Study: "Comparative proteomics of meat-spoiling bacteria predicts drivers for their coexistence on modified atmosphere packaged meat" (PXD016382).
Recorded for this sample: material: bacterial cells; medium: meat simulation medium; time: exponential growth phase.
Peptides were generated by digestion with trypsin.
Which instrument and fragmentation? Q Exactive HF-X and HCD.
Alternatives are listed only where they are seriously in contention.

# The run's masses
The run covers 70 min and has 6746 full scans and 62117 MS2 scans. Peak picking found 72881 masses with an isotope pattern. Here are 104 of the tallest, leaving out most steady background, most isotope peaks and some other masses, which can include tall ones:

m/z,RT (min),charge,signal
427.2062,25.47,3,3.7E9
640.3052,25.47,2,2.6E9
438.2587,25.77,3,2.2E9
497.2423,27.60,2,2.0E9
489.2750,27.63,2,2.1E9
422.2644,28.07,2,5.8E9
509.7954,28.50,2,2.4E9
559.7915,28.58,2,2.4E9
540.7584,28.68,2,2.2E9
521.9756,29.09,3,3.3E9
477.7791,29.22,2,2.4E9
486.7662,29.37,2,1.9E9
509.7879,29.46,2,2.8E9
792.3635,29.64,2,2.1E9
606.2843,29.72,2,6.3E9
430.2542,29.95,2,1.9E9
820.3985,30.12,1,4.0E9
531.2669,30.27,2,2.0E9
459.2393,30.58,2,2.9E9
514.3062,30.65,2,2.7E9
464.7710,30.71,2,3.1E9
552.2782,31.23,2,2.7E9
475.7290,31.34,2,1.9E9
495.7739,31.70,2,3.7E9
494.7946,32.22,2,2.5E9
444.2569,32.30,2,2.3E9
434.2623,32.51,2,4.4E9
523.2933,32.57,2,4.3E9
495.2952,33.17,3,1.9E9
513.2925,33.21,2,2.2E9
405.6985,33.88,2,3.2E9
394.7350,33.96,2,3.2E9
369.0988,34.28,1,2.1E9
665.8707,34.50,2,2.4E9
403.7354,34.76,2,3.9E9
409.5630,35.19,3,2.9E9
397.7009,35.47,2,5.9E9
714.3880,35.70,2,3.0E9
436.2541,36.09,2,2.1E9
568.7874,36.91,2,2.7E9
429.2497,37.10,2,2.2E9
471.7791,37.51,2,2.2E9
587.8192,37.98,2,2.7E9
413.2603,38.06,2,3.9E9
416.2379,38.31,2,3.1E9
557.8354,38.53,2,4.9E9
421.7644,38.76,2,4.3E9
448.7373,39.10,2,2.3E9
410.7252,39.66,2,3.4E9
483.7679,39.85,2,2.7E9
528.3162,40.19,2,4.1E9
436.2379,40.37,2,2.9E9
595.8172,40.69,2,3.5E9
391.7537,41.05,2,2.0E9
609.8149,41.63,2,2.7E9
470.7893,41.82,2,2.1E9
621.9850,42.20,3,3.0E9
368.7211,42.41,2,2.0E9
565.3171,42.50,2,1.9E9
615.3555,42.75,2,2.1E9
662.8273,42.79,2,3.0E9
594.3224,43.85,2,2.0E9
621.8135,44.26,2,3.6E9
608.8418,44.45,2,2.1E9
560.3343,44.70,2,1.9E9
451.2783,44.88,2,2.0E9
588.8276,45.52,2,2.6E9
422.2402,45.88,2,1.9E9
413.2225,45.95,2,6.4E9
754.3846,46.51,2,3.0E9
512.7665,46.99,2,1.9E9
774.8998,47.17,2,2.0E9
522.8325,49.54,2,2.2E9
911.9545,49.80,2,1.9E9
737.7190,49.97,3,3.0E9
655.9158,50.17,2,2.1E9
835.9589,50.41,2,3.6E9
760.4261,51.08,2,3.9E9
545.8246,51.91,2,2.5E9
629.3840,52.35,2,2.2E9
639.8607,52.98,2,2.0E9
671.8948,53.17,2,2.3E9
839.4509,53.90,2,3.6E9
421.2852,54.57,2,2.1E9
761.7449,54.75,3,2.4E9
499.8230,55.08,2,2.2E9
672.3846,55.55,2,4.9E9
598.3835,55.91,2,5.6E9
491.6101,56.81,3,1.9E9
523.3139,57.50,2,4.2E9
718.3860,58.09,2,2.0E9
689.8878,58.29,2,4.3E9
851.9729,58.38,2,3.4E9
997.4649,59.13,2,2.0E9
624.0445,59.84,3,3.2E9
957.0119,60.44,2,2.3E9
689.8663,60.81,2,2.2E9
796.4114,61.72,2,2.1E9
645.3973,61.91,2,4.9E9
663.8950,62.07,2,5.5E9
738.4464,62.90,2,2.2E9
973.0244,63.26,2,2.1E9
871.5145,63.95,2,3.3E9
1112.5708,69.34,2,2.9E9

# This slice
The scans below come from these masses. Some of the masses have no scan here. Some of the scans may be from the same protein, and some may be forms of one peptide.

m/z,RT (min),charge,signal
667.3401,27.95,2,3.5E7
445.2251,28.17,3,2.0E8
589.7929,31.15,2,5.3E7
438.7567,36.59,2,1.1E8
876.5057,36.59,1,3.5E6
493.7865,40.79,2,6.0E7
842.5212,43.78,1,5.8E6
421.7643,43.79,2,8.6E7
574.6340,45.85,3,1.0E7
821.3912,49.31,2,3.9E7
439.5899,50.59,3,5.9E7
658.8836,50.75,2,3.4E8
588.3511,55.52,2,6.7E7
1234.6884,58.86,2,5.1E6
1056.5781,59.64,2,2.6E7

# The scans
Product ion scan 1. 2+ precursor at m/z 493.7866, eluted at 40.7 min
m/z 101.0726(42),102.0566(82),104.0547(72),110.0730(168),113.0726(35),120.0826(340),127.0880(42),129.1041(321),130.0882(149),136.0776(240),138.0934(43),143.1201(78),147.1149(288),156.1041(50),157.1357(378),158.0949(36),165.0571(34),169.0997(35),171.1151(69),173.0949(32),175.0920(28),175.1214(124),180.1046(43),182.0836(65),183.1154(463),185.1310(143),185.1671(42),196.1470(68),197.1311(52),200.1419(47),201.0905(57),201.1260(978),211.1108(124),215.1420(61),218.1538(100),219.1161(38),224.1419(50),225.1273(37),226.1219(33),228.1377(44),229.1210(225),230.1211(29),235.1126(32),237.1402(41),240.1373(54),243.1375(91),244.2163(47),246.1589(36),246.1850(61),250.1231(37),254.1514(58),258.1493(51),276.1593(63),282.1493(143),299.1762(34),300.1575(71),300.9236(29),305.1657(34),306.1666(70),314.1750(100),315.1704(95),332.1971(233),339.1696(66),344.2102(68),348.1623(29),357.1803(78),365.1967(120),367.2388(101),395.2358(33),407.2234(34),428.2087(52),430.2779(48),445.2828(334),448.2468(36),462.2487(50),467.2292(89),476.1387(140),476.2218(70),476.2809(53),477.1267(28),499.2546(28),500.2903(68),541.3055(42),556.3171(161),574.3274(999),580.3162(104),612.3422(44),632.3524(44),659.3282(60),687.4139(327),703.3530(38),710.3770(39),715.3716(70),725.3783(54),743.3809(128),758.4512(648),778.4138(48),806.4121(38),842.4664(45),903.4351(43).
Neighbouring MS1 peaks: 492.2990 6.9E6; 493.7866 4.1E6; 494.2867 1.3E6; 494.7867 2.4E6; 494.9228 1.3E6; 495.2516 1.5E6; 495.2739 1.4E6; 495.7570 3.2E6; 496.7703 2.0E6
Best hit: EVAIELNAK
P(correct): 99%
Other contenders: none in contention
Interpreted peaks: 574.3274: y5, 201.1260: a2, 758.4512: y7, 157.1357: int(AI-CO), 445.2828: y4, 687.4139: y6, 129.1041: y1-H2O, 147.1149: y1, 332.1971: y3, 229.1210: b2, 556.3171: y5-H2O, 130.0882: y1-NH3, 282.1493: b3-H2O, 185.1310: int(AI), 211.1108: b2-H2O, 218.1538: y2, 314.1750: int(AIE), 315.1704: y3-NH3, 243.1375: int(IE), 102.0566: a1, 143.1201: int(VA-CO), 357.1803: int(ELN), 300.1575: b3, 171.1151: int(VA), 344.2102: y6 2+, 339.1696: int(ELN-H2O), 215.1420: int(IE-CO), 200.1419: y2-H2O, 228.1377: int(LN), 225.1273: int(IE-H2O), 299.1762: int(LNA), 395.2358: b4-H2O

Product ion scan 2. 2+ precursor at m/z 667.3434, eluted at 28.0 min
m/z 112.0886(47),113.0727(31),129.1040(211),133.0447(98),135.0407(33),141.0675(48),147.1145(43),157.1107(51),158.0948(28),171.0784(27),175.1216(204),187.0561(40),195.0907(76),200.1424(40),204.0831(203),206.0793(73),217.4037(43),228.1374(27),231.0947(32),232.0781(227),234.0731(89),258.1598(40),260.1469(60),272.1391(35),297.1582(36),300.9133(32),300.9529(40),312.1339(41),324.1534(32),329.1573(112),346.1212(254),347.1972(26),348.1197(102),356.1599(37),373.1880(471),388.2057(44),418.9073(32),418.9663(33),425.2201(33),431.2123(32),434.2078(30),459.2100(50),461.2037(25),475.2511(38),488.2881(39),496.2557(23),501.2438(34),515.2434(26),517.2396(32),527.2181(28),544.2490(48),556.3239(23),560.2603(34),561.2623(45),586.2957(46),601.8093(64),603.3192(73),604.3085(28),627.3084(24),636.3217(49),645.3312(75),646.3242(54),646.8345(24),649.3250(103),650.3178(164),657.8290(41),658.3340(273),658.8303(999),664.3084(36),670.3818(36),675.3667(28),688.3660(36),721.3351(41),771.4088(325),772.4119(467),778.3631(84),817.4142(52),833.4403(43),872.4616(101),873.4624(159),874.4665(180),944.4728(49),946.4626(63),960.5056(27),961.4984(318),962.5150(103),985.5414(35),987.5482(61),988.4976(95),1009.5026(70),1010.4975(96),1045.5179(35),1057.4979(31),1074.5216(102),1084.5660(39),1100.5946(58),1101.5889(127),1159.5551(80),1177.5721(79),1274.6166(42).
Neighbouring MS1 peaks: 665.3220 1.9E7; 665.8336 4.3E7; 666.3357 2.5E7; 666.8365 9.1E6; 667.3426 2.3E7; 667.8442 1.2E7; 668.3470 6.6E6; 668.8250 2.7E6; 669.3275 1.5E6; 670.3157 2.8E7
Best hit: RTDQYGGPIGNR
P(correct): 99%
Other contenders: none in contention
Interpreted peaks: 658.8303: prec-NH3 2+, 373.1880: b3, 961.4984: y9, 658.3340: prec-H2O 2+, 175.1216: y1, 329.1573: y3-NH3, 988.4976: b9, 778.3631: b7, 1159.5551: b11, 1177.5721: y11, 157.1107: y1-H2O, 636.3217: a5, 944.4728: y9-NH3, 112.0886: imm. R-NH3, 833.4403: y8, 721.3351: b6, 258.1598: b2, 356.1599: b3-NH3, 664.3084: b5, 670.3818: y7, 1045.5179: b10, 272.1391: y2-NH3, 501.2438: b4, 158.0948: y1-NH3, 960.5056: a9, 556.3239: y5
Apparently also in the isolation window: C[Carbamidomethyl]ANLTPAQQAEK (2+, m/z 665.83): 147.1145: y1, 232.0781: b2, 346.1212: b3, 347.1972: y3, 459.2100: b4, 560.2603: b5, 603.3192: y5, 771.4088: y7, 872.4616: y8, 985.5414: y9

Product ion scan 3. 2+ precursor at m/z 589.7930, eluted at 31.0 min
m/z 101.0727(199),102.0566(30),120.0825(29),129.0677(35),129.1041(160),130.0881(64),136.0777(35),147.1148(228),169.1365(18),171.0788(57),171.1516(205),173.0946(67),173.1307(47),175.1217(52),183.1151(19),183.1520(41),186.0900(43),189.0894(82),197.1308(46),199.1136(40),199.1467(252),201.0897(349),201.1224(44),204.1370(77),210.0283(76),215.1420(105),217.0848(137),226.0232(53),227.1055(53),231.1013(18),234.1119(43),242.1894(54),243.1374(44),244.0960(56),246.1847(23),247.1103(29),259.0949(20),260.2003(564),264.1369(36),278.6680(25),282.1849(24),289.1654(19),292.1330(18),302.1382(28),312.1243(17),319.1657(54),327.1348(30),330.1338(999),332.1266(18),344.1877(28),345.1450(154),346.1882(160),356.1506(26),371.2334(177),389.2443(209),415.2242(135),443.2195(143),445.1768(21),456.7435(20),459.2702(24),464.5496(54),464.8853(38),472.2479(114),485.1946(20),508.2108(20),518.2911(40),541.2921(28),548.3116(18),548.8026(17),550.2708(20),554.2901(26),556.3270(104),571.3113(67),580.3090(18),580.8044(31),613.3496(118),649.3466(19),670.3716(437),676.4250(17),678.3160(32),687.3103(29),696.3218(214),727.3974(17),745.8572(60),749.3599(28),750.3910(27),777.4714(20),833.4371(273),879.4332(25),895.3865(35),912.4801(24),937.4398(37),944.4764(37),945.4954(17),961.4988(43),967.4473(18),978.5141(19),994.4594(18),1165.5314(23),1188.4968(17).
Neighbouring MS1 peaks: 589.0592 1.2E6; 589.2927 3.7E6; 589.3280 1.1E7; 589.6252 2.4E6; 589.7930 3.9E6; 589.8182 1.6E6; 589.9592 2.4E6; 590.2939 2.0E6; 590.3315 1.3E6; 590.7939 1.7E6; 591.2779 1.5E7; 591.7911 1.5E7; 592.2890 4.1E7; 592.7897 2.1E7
Best hit: TDQYGGPIGNR as its M+1 isotope
P(correct): 99%
Other contenders: none in contention
Interpreted peaks: 670.3716: y7, 833.4371: y8, 101.0727: imm. Q, 346.1882: y3, 345.1450: b3, 217.0848: b2, 613.3496: y6, 556.3270: y5, 189.0894: a2, 175.1217: y1, 961.4988: y9, 944.4764: y9-NH3, 136.0777: imm. Y, 327.1348: b3-H2O, 278.6680: y5 2+, 459.2702: y4, 508.2108: b4, 289.1654: y2

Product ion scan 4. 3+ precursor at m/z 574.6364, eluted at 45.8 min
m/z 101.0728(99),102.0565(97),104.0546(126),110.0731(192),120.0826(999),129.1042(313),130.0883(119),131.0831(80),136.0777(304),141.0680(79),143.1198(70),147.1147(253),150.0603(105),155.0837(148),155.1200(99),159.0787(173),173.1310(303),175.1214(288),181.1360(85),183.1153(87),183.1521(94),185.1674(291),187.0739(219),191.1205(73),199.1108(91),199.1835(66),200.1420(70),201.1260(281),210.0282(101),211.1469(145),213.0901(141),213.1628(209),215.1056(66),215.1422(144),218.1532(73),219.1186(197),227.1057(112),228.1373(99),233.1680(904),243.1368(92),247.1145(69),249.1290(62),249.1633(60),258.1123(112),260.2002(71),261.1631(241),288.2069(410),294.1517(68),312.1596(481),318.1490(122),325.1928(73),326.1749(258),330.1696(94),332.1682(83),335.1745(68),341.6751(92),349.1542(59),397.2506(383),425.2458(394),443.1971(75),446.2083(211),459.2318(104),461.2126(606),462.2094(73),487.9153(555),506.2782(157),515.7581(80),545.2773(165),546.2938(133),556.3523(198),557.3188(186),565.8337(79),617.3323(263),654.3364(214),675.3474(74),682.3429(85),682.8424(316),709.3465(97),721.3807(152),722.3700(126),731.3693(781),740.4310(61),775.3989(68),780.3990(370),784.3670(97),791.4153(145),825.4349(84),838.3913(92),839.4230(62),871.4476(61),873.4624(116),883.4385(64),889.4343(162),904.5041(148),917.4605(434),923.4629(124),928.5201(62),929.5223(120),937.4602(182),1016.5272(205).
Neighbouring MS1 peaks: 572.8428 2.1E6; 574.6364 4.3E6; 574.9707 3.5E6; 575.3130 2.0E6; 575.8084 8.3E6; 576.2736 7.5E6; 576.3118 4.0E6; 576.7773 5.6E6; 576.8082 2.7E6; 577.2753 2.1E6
Best hit: IFPGYQVHYAEEIR
P(correct): 99%
Other contenders: none in contention
Interpreted peaks: 120.0826: imm. F, 233.1680: a2, 731.3693: y12 2+, 487.9153: y12 3+, 917.4605: y7, 288.2069: y2, 780.3990: y6, 682.8424: y11 2+, 136.0777: imm. Y, 175.1214: y1, 617.3323: y5, 261.1631: b2, 654.3364: y10 2+, 446.2083: int(PGYQ), 1016.5272: y8, 110.0731: imm. H, 545.2773: int(PGYQV), 546.2938: y4, 722.3700: y12-H2O 2+, 318.1490: int(PGY), 459.2318: y7 2+, 101.0728: imm. Q, 102.0565: imm. E, 682.3429: int(PGYQVH), 349.1542: int(GYQ)

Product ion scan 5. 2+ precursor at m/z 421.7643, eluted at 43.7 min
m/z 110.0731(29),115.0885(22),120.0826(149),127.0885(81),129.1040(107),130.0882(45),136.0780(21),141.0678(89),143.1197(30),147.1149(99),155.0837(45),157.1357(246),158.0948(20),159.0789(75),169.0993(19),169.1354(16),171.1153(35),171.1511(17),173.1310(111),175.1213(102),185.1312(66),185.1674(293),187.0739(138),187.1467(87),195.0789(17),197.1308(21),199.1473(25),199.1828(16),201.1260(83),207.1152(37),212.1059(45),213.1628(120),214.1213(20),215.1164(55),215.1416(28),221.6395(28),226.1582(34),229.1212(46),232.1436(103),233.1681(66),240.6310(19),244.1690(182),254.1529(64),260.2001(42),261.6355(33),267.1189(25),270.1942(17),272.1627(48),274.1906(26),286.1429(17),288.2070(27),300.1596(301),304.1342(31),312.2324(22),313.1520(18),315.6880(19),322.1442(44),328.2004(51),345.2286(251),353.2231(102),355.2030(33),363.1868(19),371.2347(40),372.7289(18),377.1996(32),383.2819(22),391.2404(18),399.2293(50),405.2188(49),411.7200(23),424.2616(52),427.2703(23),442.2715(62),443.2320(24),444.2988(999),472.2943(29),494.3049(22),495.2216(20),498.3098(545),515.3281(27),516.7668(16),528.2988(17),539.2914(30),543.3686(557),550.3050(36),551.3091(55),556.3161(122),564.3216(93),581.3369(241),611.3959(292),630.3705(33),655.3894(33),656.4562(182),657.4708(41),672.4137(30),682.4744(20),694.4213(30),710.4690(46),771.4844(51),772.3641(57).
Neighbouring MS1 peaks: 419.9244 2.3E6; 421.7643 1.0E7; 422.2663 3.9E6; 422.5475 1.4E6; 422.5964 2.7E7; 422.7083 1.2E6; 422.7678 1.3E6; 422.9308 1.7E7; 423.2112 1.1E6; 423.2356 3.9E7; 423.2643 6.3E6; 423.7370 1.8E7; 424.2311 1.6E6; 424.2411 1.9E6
Best hit: ADLVVIGR
P(correct): 99%
Other contenders: none in contention
Interpreted peaks: 444.2988: y4, 543.3686: y5, 300.1596: b3, 345.2286: y3, 656.4562: y6, 187.0739: b2, 232.1436: y2, 175.1213: y1, 159.0789: a2, 215.1164: y2-NH3, 328.2004: y3-NH3, 771.4844: y7, 399.2293: b4, 272.1627: a3, 371.2347: a4, 427.2703: y4-NH3, 312.2324: int(LVV), 158.0948: y1-NH3

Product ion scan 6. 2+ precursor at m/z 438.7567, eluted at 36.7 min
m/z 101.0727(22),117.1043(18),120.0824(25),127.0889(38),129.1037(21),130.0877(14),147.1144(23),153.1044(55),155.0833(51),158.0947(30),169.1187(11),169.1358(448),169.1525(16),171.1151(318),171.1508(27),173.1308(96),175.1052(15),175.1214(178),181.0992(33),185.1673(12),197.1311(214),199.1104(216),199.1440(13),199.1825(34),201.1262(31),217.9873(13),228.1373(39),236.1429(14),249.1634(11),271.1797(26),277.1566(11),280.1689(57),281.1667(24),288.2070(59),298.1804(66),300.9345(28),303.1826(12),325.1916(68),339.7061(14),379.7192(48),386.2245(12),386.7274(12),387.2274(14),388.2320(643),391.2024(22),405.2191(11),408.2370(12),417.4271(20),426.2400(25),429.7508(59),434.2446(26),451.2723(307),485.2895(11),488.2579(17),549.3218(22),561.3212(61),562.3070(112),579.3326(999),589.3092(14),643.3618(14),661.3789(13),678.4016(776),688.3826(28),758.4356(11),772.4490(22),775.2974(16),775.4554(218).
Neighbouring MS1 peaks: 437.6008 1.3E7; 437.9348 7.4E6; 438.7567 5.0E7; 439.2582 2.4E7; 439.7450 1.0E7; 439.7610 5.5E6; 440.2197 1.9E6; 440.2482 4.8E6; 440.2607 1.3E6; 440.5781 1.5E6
Best hit: TPVQYLR
P(correct): 99%
Other contenders: none in contention
Interpreted peaks: 579.3326: y4, 678.4016: y5, 388.2320: y6 2+, 169.1358: int(PV-CO), 171.1151: a2, 451.2723: y3, 775.4554: y6, 199.1104: b2, 197.1311: int(PV), 175.1214: y1, 562.3070: y4-NH3, 325.1916: int(PVQ), 298.1804: b3, 561.3212: y4-H2O, 288.2070: y2, 429.7508: prec-H2O 2+, 280.1689: b3-H2O, 379.7192: y6-NH3 2+, 228.1373: int(VQ), 181.0992: b2-H2O, 158.0947: y1-NH3, 271.1797: y2-NH3, 434.2446: y3-NH3, 426.2400: b4, 101.0727: imm. Q, 391.2024: int(VQY), 488.2579: int(PVQY), 339.7061: y5 2+, 589.3092: b5, 661.3789: y5-NH3, 758.4356: y6-NH3, 277.1566: int(YL), 405.2191: int(QYL), 249.1634: int(YL-CO)

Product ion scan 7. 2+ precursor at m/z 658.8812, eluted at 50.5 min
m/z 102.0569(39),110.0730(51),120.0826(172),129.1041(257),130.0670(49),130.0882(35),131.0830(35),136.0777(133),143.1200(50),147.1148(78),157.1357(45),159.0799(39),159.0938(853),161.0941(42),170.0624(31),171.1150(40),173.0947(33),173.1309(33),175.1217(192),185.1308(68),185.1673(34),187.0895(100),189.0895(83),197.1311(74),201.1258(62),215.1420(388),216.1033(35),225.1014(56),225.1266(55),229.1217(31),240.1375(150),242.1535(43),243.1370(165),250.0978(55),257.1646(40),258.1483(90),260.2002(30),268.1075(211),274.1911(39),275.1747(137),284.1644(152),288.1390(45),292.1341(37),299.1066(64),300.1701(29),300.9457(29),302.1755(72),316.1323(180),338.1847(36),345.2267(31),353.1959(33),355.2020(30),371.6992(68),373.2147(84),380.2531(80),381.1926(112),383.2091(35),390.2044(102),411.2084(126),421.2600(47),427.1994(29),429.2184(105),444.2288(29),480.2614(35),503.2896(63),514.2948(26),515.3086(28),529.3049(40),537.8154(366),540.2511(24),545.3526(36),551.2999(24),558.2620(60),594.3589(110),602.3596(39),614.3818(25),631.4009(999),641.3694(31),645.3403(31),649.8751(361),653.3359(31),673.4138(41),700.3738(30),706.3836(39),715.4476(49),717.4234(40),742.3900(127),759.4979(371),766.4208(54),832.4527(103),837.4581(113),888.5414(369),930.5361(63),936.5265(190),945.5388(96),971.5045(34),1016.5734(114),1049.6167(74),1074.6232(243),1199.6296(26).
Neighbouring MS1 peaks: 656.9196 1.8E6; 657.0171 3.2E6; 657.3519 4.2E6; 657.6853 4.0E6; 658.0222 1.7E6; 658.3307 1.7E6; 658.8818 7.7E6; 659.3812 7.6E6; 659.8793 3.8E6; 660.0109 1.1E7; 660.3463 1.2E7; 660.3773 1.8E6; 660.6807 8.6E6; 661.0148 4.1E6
Best hit: ELWEKPLFVR
P(correct): 99%
Other contenders: none in contention
Interpreted peaks: 631.4009: y5, 159.0938: imm. W, 215.1420: a2, 759.4979: y6, 888.5414: y7, 537.8154: y8 2+, 649.8751: prec-H2O 2+, 1074.6232: y8, 175.1217: y1, 316.1323: int(WE), 120.0826: imm. F, 243.1370: b2, 240.1375: int(EK-H2O), 411.2084: b3-H2O, 594.3589: y9 2+, 429.2184: b3, 258.1483: int(EK), 380.2531: y6 2+, 558.2620: b4, 225.1266: b2-H2O, 421.2600: y3, 288.1390: int(WE-CO), 257.1646: y2-NH3, 529.3049: y8-NH3 2+, 274.1911: y2, 102.0569: a1, 383.2091: b6-H2O 2+, 355.2020: int(EKP), 444.2288: int(WEK), 540.2511: b4-H2O

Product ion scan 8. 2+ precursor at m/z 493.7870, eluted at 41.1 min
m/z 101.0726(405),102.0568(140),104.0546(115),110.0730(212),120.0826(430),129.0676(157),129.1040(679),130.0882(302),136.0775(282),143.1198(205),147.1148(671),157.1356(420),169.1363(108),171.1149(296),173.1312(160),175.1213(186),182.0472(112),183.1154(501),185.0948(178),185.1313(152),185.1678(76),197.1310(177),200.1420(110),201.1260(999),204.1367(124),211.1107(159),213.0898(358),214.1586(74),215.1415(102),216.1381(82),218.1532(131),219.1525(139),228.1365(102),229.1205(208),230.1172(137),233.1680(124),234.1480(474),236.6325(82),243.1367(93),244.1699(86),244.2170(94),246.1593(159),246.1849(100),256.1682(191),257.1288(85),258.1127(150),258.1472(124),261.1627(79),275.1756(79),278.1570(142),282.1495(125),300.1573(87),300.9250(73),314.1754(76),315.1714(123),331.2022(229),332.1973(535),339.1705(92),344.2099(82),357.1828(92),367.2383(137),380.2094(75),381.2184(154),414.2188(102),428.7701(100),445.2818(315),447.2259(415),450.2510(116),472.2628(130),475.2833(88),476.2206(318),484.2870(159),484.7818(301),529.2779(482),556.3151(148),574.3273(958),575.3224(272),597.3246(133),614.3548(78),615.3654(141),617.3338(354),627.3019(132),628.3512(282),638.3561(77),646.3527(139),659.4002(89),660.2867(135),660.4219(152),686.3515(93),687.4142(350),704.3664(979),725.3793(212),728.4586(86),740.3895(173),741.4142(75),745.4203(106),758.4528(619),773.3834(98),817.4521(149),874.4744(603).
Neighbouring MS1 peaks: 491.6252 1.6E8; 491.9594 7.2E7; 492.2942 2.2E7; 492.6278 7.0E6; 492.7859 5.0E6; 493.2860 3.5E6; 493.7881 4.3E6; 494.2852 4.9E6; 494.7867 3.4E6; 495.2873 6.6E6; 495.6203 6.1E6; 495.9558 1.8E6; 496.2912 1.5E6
Same precursor as scan 1 and at about the same time. Recurring here: scan 1's y1, y2, y3, y4, y5, y6, y6 2+ and y7.
Best hit: EVAIELNAK
P(correct): 99%
Other contenders: none in contention
Interpreted peaks: 201.1260: a2, 574.3273: y5, 129.1040: y1-H2O, 147.1148: y1, 758.4528: y7, 332.1973: y3, 687.4142: y6, 445.2818: y4, 130.0882: y1-NH3, 484.7818: prec-H2O 2+, 229.1205: b2, 211.1107: b2-H2O, 556.3151: y5-H2O, 102.0568: a1, 218.1532: y2, 282.1495: b3-H2O, 315.1714: y3-NH3, 200.1420: y2-H2O, 357.1828: int(ELN), 339.1705: int(ELN-H2O), 300.1573: b3, 344.2099: y6 2+, 314.1754: int(AIE)

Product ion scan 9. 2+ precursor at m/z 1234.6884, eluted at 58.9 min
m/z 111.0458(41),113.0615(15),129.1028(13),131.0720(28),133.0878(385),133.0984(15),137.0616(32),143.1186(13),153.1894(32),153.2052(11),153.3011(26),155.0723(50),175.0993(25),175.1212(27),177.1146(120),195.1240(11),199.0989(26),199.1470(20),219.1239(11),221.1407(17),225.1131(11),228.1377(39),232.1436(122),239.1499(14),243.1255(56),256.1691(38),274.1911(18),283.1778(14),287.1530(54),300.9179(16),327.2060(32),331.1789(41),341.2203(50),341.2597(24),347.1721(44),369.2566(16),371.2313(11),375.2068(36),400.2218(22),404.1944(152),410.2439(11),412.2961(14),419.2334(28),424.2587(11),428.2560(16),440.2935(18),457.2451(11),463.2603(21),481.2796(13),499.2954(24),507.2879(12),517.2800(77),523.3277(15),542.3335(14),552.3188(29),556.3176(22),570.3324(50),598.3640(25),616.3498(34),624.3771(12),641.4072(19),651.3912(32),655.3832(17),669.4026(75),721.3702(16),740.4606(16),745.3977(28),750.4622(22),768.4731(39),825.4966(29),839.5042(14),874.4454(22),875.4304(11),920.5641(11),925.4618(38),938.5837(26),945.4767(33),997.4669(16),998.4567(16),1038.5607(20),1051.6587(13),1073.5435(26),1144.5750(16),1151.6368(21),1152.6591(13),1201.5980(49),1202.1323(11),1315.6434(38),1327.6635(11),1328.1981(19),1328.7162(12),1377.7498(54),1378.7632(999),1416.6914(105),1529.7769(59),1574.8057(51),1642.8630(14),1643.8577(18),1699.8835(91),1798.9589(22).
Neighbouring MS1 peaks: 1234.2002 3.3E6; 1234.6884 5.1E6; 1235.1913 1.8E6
Best hit: VVGIATGAVGLITNGAQAEEVIGN[Deamidated]GR as its M+1 isotope
P(correct): 90%
Other contenders: none in contention
Interpreted peaks: 404.1944: y4, 232.1436: y2, 1416.6914: y14, 1699.8835: y17, 517.2800: y5, 669.4026: b8, 1529.7769: y15, 341.2203: int(VGIA), 1201.5980: y12, 347.1721: y3, 768.4731: b9, 228.1377: int(GAV), 1315.6434: y13, 256.1691: b3, 616.3498: y6, 945.4767: y9, 651.3912: b8-H2O, 825.4966: b10, 745.3977: y7, 175.1212: y1, 1073.5435: y10, 938.5837: b11, 598.3640: b7, 341.2597: a4, 874.4454: y8, 1798.9589: y18, 750.4622: b9-H2O, 199.1470: b2, 641.4072: a8, 440.2935: b5, 1643.8577: y16 isotope, 1144.5750: y11, 369.2566: b4, 523.3277: b6-H2O, 412.2961: a5, 1642.8630: y16, 1051.6587: b12, 920.5641: b11-H2O

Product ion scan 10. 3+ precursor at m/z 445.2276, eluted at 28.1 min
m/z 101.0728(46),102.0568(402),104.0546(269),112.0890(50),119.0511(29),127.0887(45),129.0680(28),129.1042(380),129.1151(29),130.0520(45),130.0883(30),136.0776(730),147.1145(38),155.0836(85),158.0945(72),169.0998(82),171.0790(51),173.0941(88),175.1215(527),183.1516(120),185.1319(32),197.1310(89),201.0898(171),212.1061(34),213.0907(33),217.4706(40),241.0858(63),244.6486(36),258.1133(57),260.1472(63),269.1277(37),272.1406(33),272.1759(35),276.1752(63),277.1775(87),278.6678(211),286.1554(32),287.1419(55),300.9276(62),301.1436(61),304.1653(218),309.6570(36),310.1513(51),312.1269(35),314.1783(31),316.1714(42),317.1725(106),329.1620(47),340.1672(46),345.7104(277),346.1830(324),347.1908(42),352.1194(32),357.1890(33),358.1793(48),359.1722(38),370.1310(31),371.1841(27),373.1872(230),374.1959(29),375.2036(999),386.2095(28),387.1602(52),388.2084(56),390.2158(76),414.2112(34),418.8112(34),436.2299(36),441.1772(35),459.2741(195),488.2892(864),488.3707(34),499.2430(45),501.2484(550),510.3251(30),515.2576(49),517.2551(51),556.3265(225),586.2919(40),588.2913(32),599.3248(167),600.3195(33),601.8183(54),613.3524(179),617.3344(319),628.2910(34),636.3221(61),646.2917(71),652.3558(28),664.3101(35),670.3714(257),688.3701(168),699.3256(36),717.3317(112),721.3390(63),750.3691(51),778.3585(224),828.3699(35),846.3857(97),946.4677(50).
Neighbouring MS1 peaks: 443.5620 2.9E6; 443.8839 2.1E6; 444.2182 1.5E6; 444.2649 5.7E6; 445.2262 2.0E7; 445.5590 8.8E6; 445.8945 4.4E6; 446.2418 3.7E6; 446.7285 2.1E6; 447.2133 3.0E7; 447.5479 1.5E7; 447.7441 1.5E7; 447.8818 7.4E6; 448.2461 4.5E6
Same neutral mass as scan 2, at another charge and at about the same time. The peaks in common include that scan's b3, b4, b5, b6, b7, y1, y5 and y7.
Best hit: RTDQYGGPIGNR
P(correct): 90%
Other contenders: none in contention
Interpreted peaks: 136.0776: imm. Y, 501.2484: b4, 175.1215: y1, 670.3714: y7, 373.1872: b3, 556.3265: y5, 778.3585: b7, 278.6678: y5 2+, 459.2741: y4, 613.3524: y6, 158.0945: y1-NH3, 721.3390: b6, 636.3221: a5, 112.0890: imm. R-NH3, 329.1620: y3-NH3, 101.0728: imm. Q, 664.3101: b5, 212.1061: int(GGP), 272.1406: y2-NH3, 129.1151: a1
Apparently also in the isolation window: MKQEEAELAER (3+, m/z 445.22): 260.1472: b2, 304.1653: y2, 375.2036: y3, 388.2084: b3, 488.2892: y4, 617.3344: y5, 646.2917: b5, 688.3701: y6, 717.3317: b6

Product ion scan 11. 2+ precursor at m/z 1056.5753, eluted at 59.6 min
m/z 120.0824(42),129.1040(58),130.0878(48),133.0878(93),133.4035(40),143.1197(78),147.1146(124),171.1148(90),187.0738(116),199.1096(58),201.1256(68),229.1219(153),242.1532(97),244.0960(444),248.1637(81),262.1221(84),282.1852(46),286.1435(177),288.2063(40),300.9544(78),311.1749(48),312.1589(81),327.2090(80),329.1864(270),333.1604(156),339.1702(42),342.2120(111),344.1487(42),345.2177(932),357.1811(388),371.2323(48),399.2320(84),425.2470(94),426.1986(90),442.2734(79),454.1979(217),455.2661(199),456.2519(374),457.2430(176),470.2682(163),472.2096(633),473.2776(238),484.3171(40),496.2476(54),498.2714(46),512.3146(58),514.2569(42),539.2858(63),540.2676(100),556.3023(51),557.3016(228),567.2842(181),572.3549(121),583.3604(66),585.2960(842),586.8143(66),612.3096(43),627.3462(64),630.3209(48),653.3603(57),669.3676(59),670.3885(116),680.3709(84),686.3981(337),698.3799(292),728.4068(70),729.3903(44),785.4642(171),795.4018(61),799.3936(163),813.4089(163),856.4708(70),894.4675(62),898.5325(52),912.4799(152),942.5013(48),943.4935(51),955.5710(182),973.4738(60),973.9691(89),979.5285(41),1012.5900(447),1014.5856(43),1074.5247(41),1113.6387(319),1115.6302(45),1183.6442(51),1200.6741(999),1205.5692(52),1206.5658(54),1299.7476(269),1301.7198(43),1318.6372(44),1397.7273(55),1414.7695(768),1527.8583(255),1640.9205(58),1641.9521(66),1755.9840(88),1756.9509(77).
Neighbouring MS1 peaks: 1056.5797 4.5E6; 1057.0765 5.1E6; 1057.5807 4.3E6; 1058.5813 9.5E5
Best hit: DAGIDLIDVSTGGLVNVQPTK
P(correct): 99%
Other contenders: none in contention
Interpreted peaks: 1200.6741: y12, 345.2177: y3, 585.2960: b6, 1414.7695: y14, 472.2096: b5, 1012.5900: y10, 244.0960: b3, 357.1811: b4, 456.2519: y4-NH3, 686.3981: y6, 1113.6387: y11, 698.3799: b7, 329.1864: a4, 1299.7476: y13, 1527.8583: y15, 473.2776: y4, 557.3016: a6, 454.1979: b5-H2O, 455.2661: y4-H2O, 955.5710: y9, 567.2842: b6-H2O, 286.1435: int(GID), 785.4642: y7, 813.4089: b8, 229.1219: int(ID), 912.4799: b9, 147.1146: y1, 187.0738: b2, 670.3885: a7, 242.1532: int(AGI), 171.1148: int(GI), 1755.9840: y17, 680.3709: b7-H2O, 399.2320: int(GIDL), 248.1637: y2, 327.2090: y3-H2O, 143.1197: int(GI-CO), 201.1256: int(ID-CO), 894.4675: b9-H2O, 795.4018: b8-H2O, 669.3676: y6-NH3, 199.1096: int(PT), 129.1040: y1-H2O, 1183.6442: y12-NH3, 130.0878: y1-NH3, 339.1702: b4-H2O

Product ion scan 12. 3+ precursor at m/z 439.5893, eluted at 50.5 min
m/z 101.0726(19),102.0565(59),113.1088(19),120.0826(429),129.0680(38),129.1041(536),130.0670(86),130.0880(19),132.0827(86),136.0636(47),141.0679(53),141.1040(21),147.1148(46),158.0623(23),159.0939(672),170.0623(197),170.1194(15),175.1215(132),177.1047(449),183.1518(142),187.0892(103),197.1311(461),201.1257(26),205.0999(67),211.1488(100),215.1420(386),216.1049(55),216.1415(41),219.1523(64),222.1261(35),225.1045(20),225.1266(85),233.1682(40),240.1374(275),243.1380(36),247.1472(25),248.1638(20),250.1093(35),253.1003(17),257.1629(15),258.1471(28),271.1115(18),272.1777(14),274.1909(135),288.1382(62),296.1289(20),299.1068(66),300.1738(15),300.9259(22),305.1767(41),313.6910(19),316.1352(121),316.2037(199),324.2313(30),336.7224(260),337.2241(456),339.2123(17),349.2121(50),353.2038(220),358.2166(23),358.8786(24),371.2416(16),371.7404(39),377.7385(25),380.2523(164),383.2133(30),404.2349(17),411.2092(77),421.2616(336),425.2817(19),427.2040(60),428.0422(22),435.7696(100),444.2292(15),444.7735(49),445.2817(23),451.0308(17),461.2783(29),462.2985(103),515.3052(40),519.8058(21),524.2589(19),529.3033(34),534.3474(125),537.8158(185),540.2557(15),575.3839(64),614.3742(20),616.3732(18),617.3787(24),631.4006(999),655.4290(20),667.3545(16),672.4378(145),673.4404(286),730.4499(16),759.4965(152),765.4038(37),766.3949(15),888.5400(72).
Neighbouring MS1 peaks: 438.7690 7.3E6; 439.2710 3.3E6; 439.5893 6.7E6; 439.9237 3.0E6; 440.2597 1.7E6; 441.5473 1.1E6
The same neutral mass as scan 7, in a different charge state and at about the same time. The peaks in common include scan 7's y1, y2, y3, y5, y6, y6 2+, y7 and y8 2+.
Best hit: ELWEKPLFVR
P(correct): 99%
Other contenders: none in contention
Interpreted peaks: 631.4006: y5, 159.0939: imm. W, 120.0826: imm. F, 215.1420: a2, 421.2616: y3, 240.1374: int(EK-H2O), 316.2037: y5 2+, 537.8158: y8 2+, 380.2523: y6 2+, 759.4965: y6, 183.1518: int(PL-CO), 274.1909: y2, 175.1215: y1, 534.3474: y4, 316.1352: int(WE), 211.1488: int(PL), 435.7696: y7-H2O 2+, 225.1266: b2-H2O, 411.2092: b3-H2O, 888.5400: y7, 219.1523: int(FV-CO), 288.1382: int(WE-CO), 102.0565: a1, 444.7735: y7 2+, 371.7404: y6-NH3 2+, 765.4038: b6-H2O, 243.1380: b2, 529.3033: y8-NH3 2+, 258.1471: int(EK), 247.1472: int(FV), 358.8786: y8 3+, 358.2166: int(PLF), 614.3742: y5-NH3, 404.2349: y3-NH3, 300.1738: int(LW), 540.2557: b4-H2O, 257.1629: y2-NH3, 444.2292: int(WEK), 272.1777: int(LW-CO)
Apparently also in the isolation window: GFPLLTTK (2+, m/z 438.77): 147.1148: y1, 205.0999: b2, 248.1638: y2, 349.2121: y3, 462.2985: y4, 575.3839: y5, 672.4378: y6

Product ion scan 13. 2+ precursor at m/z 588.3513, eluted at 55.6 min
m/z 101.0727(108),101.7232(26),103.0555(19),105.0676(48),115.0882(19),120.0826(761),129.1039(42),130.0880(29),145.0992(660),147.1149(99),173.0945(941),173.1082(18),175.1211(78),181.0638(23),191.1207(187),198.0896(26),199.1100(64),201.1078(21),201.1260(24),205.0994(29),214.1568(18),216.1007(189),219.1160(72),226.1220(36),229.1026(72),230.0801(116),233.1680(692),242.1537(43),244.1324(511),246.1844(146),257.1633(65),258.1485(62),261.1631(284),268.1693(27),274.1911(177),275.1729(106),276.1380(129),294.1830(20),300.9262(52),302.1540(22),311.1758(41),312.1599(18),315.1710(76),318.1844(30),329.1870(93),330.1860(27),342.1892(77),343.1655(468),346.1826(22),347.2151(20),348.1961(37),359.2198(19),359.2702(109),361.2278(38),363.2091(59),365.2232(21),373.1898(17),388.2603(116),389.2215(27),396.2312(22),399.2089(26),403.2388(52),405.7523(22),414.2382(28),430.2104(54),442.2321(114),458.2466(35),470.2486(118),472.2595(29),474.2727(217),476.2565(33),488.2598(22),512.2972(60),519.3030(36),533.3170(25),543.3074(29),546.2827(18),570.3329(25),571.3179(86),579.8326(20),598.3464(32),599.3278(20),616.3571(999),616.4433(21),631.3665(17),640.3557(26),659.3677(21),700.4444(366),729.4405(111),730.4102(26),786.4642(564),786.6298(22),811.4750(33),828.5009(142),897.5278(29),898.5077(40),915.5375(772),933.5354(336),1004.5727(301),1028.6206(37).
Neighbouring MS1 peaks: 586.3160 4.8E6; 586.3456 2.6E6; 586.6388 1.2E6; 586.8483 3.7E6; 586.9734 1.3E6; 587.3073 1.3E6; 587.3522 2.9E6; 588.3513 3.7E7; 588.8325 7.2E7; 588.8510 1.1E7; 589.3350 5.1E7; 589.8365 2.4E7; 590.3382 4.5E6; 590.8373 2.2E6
Best hit: FLSQIIAEVR
P(correct): 99%
Other contenders: none in contention
Interpreted peaks: 915.5375: y8, 120.0826: imm. F, 233.1680: a2, 700.4444: y6, 261.1631: b2, 474.2727: y4, 274.1911: y2, 828.5009: y7, 101.0727: imm. Q, 329.1870: int(LSQ), 175.1211: y1, 257.1633: y2-NH3, 403.2388: y3, 311.1758: int(LSQ-H2O), 898.5077: y8-NH3, 348.1961: b3, 1028.6206: y9, 458.2466: b4-H2O, 811.4750: y7-NH3, 476.2565: b4, 897.5278: y8-H2O, 330.1860: b3-H2O, 570.3329: y5-NH3, 405.7523: y7-H2O 2+, 294.1830: y5 2+, 579.8326: prec-NH3 2+
Apparently also in the isolation window: TAAFGLPMLQK (2+, m/z 588.83): 147.1149: y1, 173.0945: b2, 244.1324: b3, 275.1729: y2, 388.2603: y3, 519.3030: y4, 616.3571: y5, 729.4405: y6, 786.4642: y7, 933.5354: y8, 1004.5727: y9

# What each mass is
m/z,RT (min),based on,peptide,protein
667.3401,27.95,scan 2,RTDQYGGPIGNR,NADPH dehydrogenase NamA (A0A2R7ZYP5)
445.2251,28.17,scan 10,RTDQYGGPIGNR,NADPH dehydrogenase NamA (A0A2R7ZYP5)
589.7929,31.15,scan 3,TDQYGGPIGNR as its M+1 isotope,NADPH dehydrogenase NamA (A0A2R7ZYP5)
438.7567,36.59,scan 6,TPVQYLR,NADPH dehydrogenase NamA (A0A2R7ZYP5)
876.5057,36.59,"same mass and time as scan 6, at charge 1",TPVQYLR,NADPH dehydrogenase NamA (A0A2R7ZYP5)
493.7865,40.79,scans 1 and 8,EVAIELNAK,NADPH dehydrogenase NamA (A0A2R7ZYP5)
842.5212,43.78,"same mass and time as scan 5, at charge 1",ADLVVIGR,NADPH dehydrogenase NamA (A0A2R7ZYP5)
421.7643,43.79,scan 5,ADLVVIGR,NADPH dehydrogenase NamA (A0A2R7ZYP5)
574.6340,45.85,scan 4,IFPGYQVHYAEEIR,NADPH dehydrogenase NamA (A0A2R7ZYP5)
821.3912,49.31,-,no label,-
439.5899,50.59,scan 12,ELWEKPLFVR,NADPH dehydrogenase NamA (A0A2R7ZYP5)
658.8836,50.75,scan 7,ELWEKPLFVR,NADPH dehydrogenase NamA (A0A2R7ZYP5)
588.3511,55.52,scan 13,FLSQIIAEVR,NADPH dehydrogenase NamA (A0A2R7ZYP5)
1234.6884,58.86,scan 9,VVGIATGAVGLITNGAQAEEVIGN[Deamidated]GR as its M+1 isotope,NADPH dehydrogenase NamA (A0A2R7ZYP5)
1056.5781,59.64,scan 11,DAGIDLIDVSTGGLVNVQPTK,NADPH dehydrogenase NamA (A0A2R7ZYP5)

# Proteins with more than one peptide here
- Scans 1, 2, 3, 4, 5, 6, 7, 8, 9, 10, 11, 12 and 13: 10 peptides of NADPH dehydrogenase NamA (CKN69_00500, A0A2R7ZYP5). These scans cover residues 182-193, 196-215, 240-274, 276-309, 320-328 and 333-339 of its 342 residues.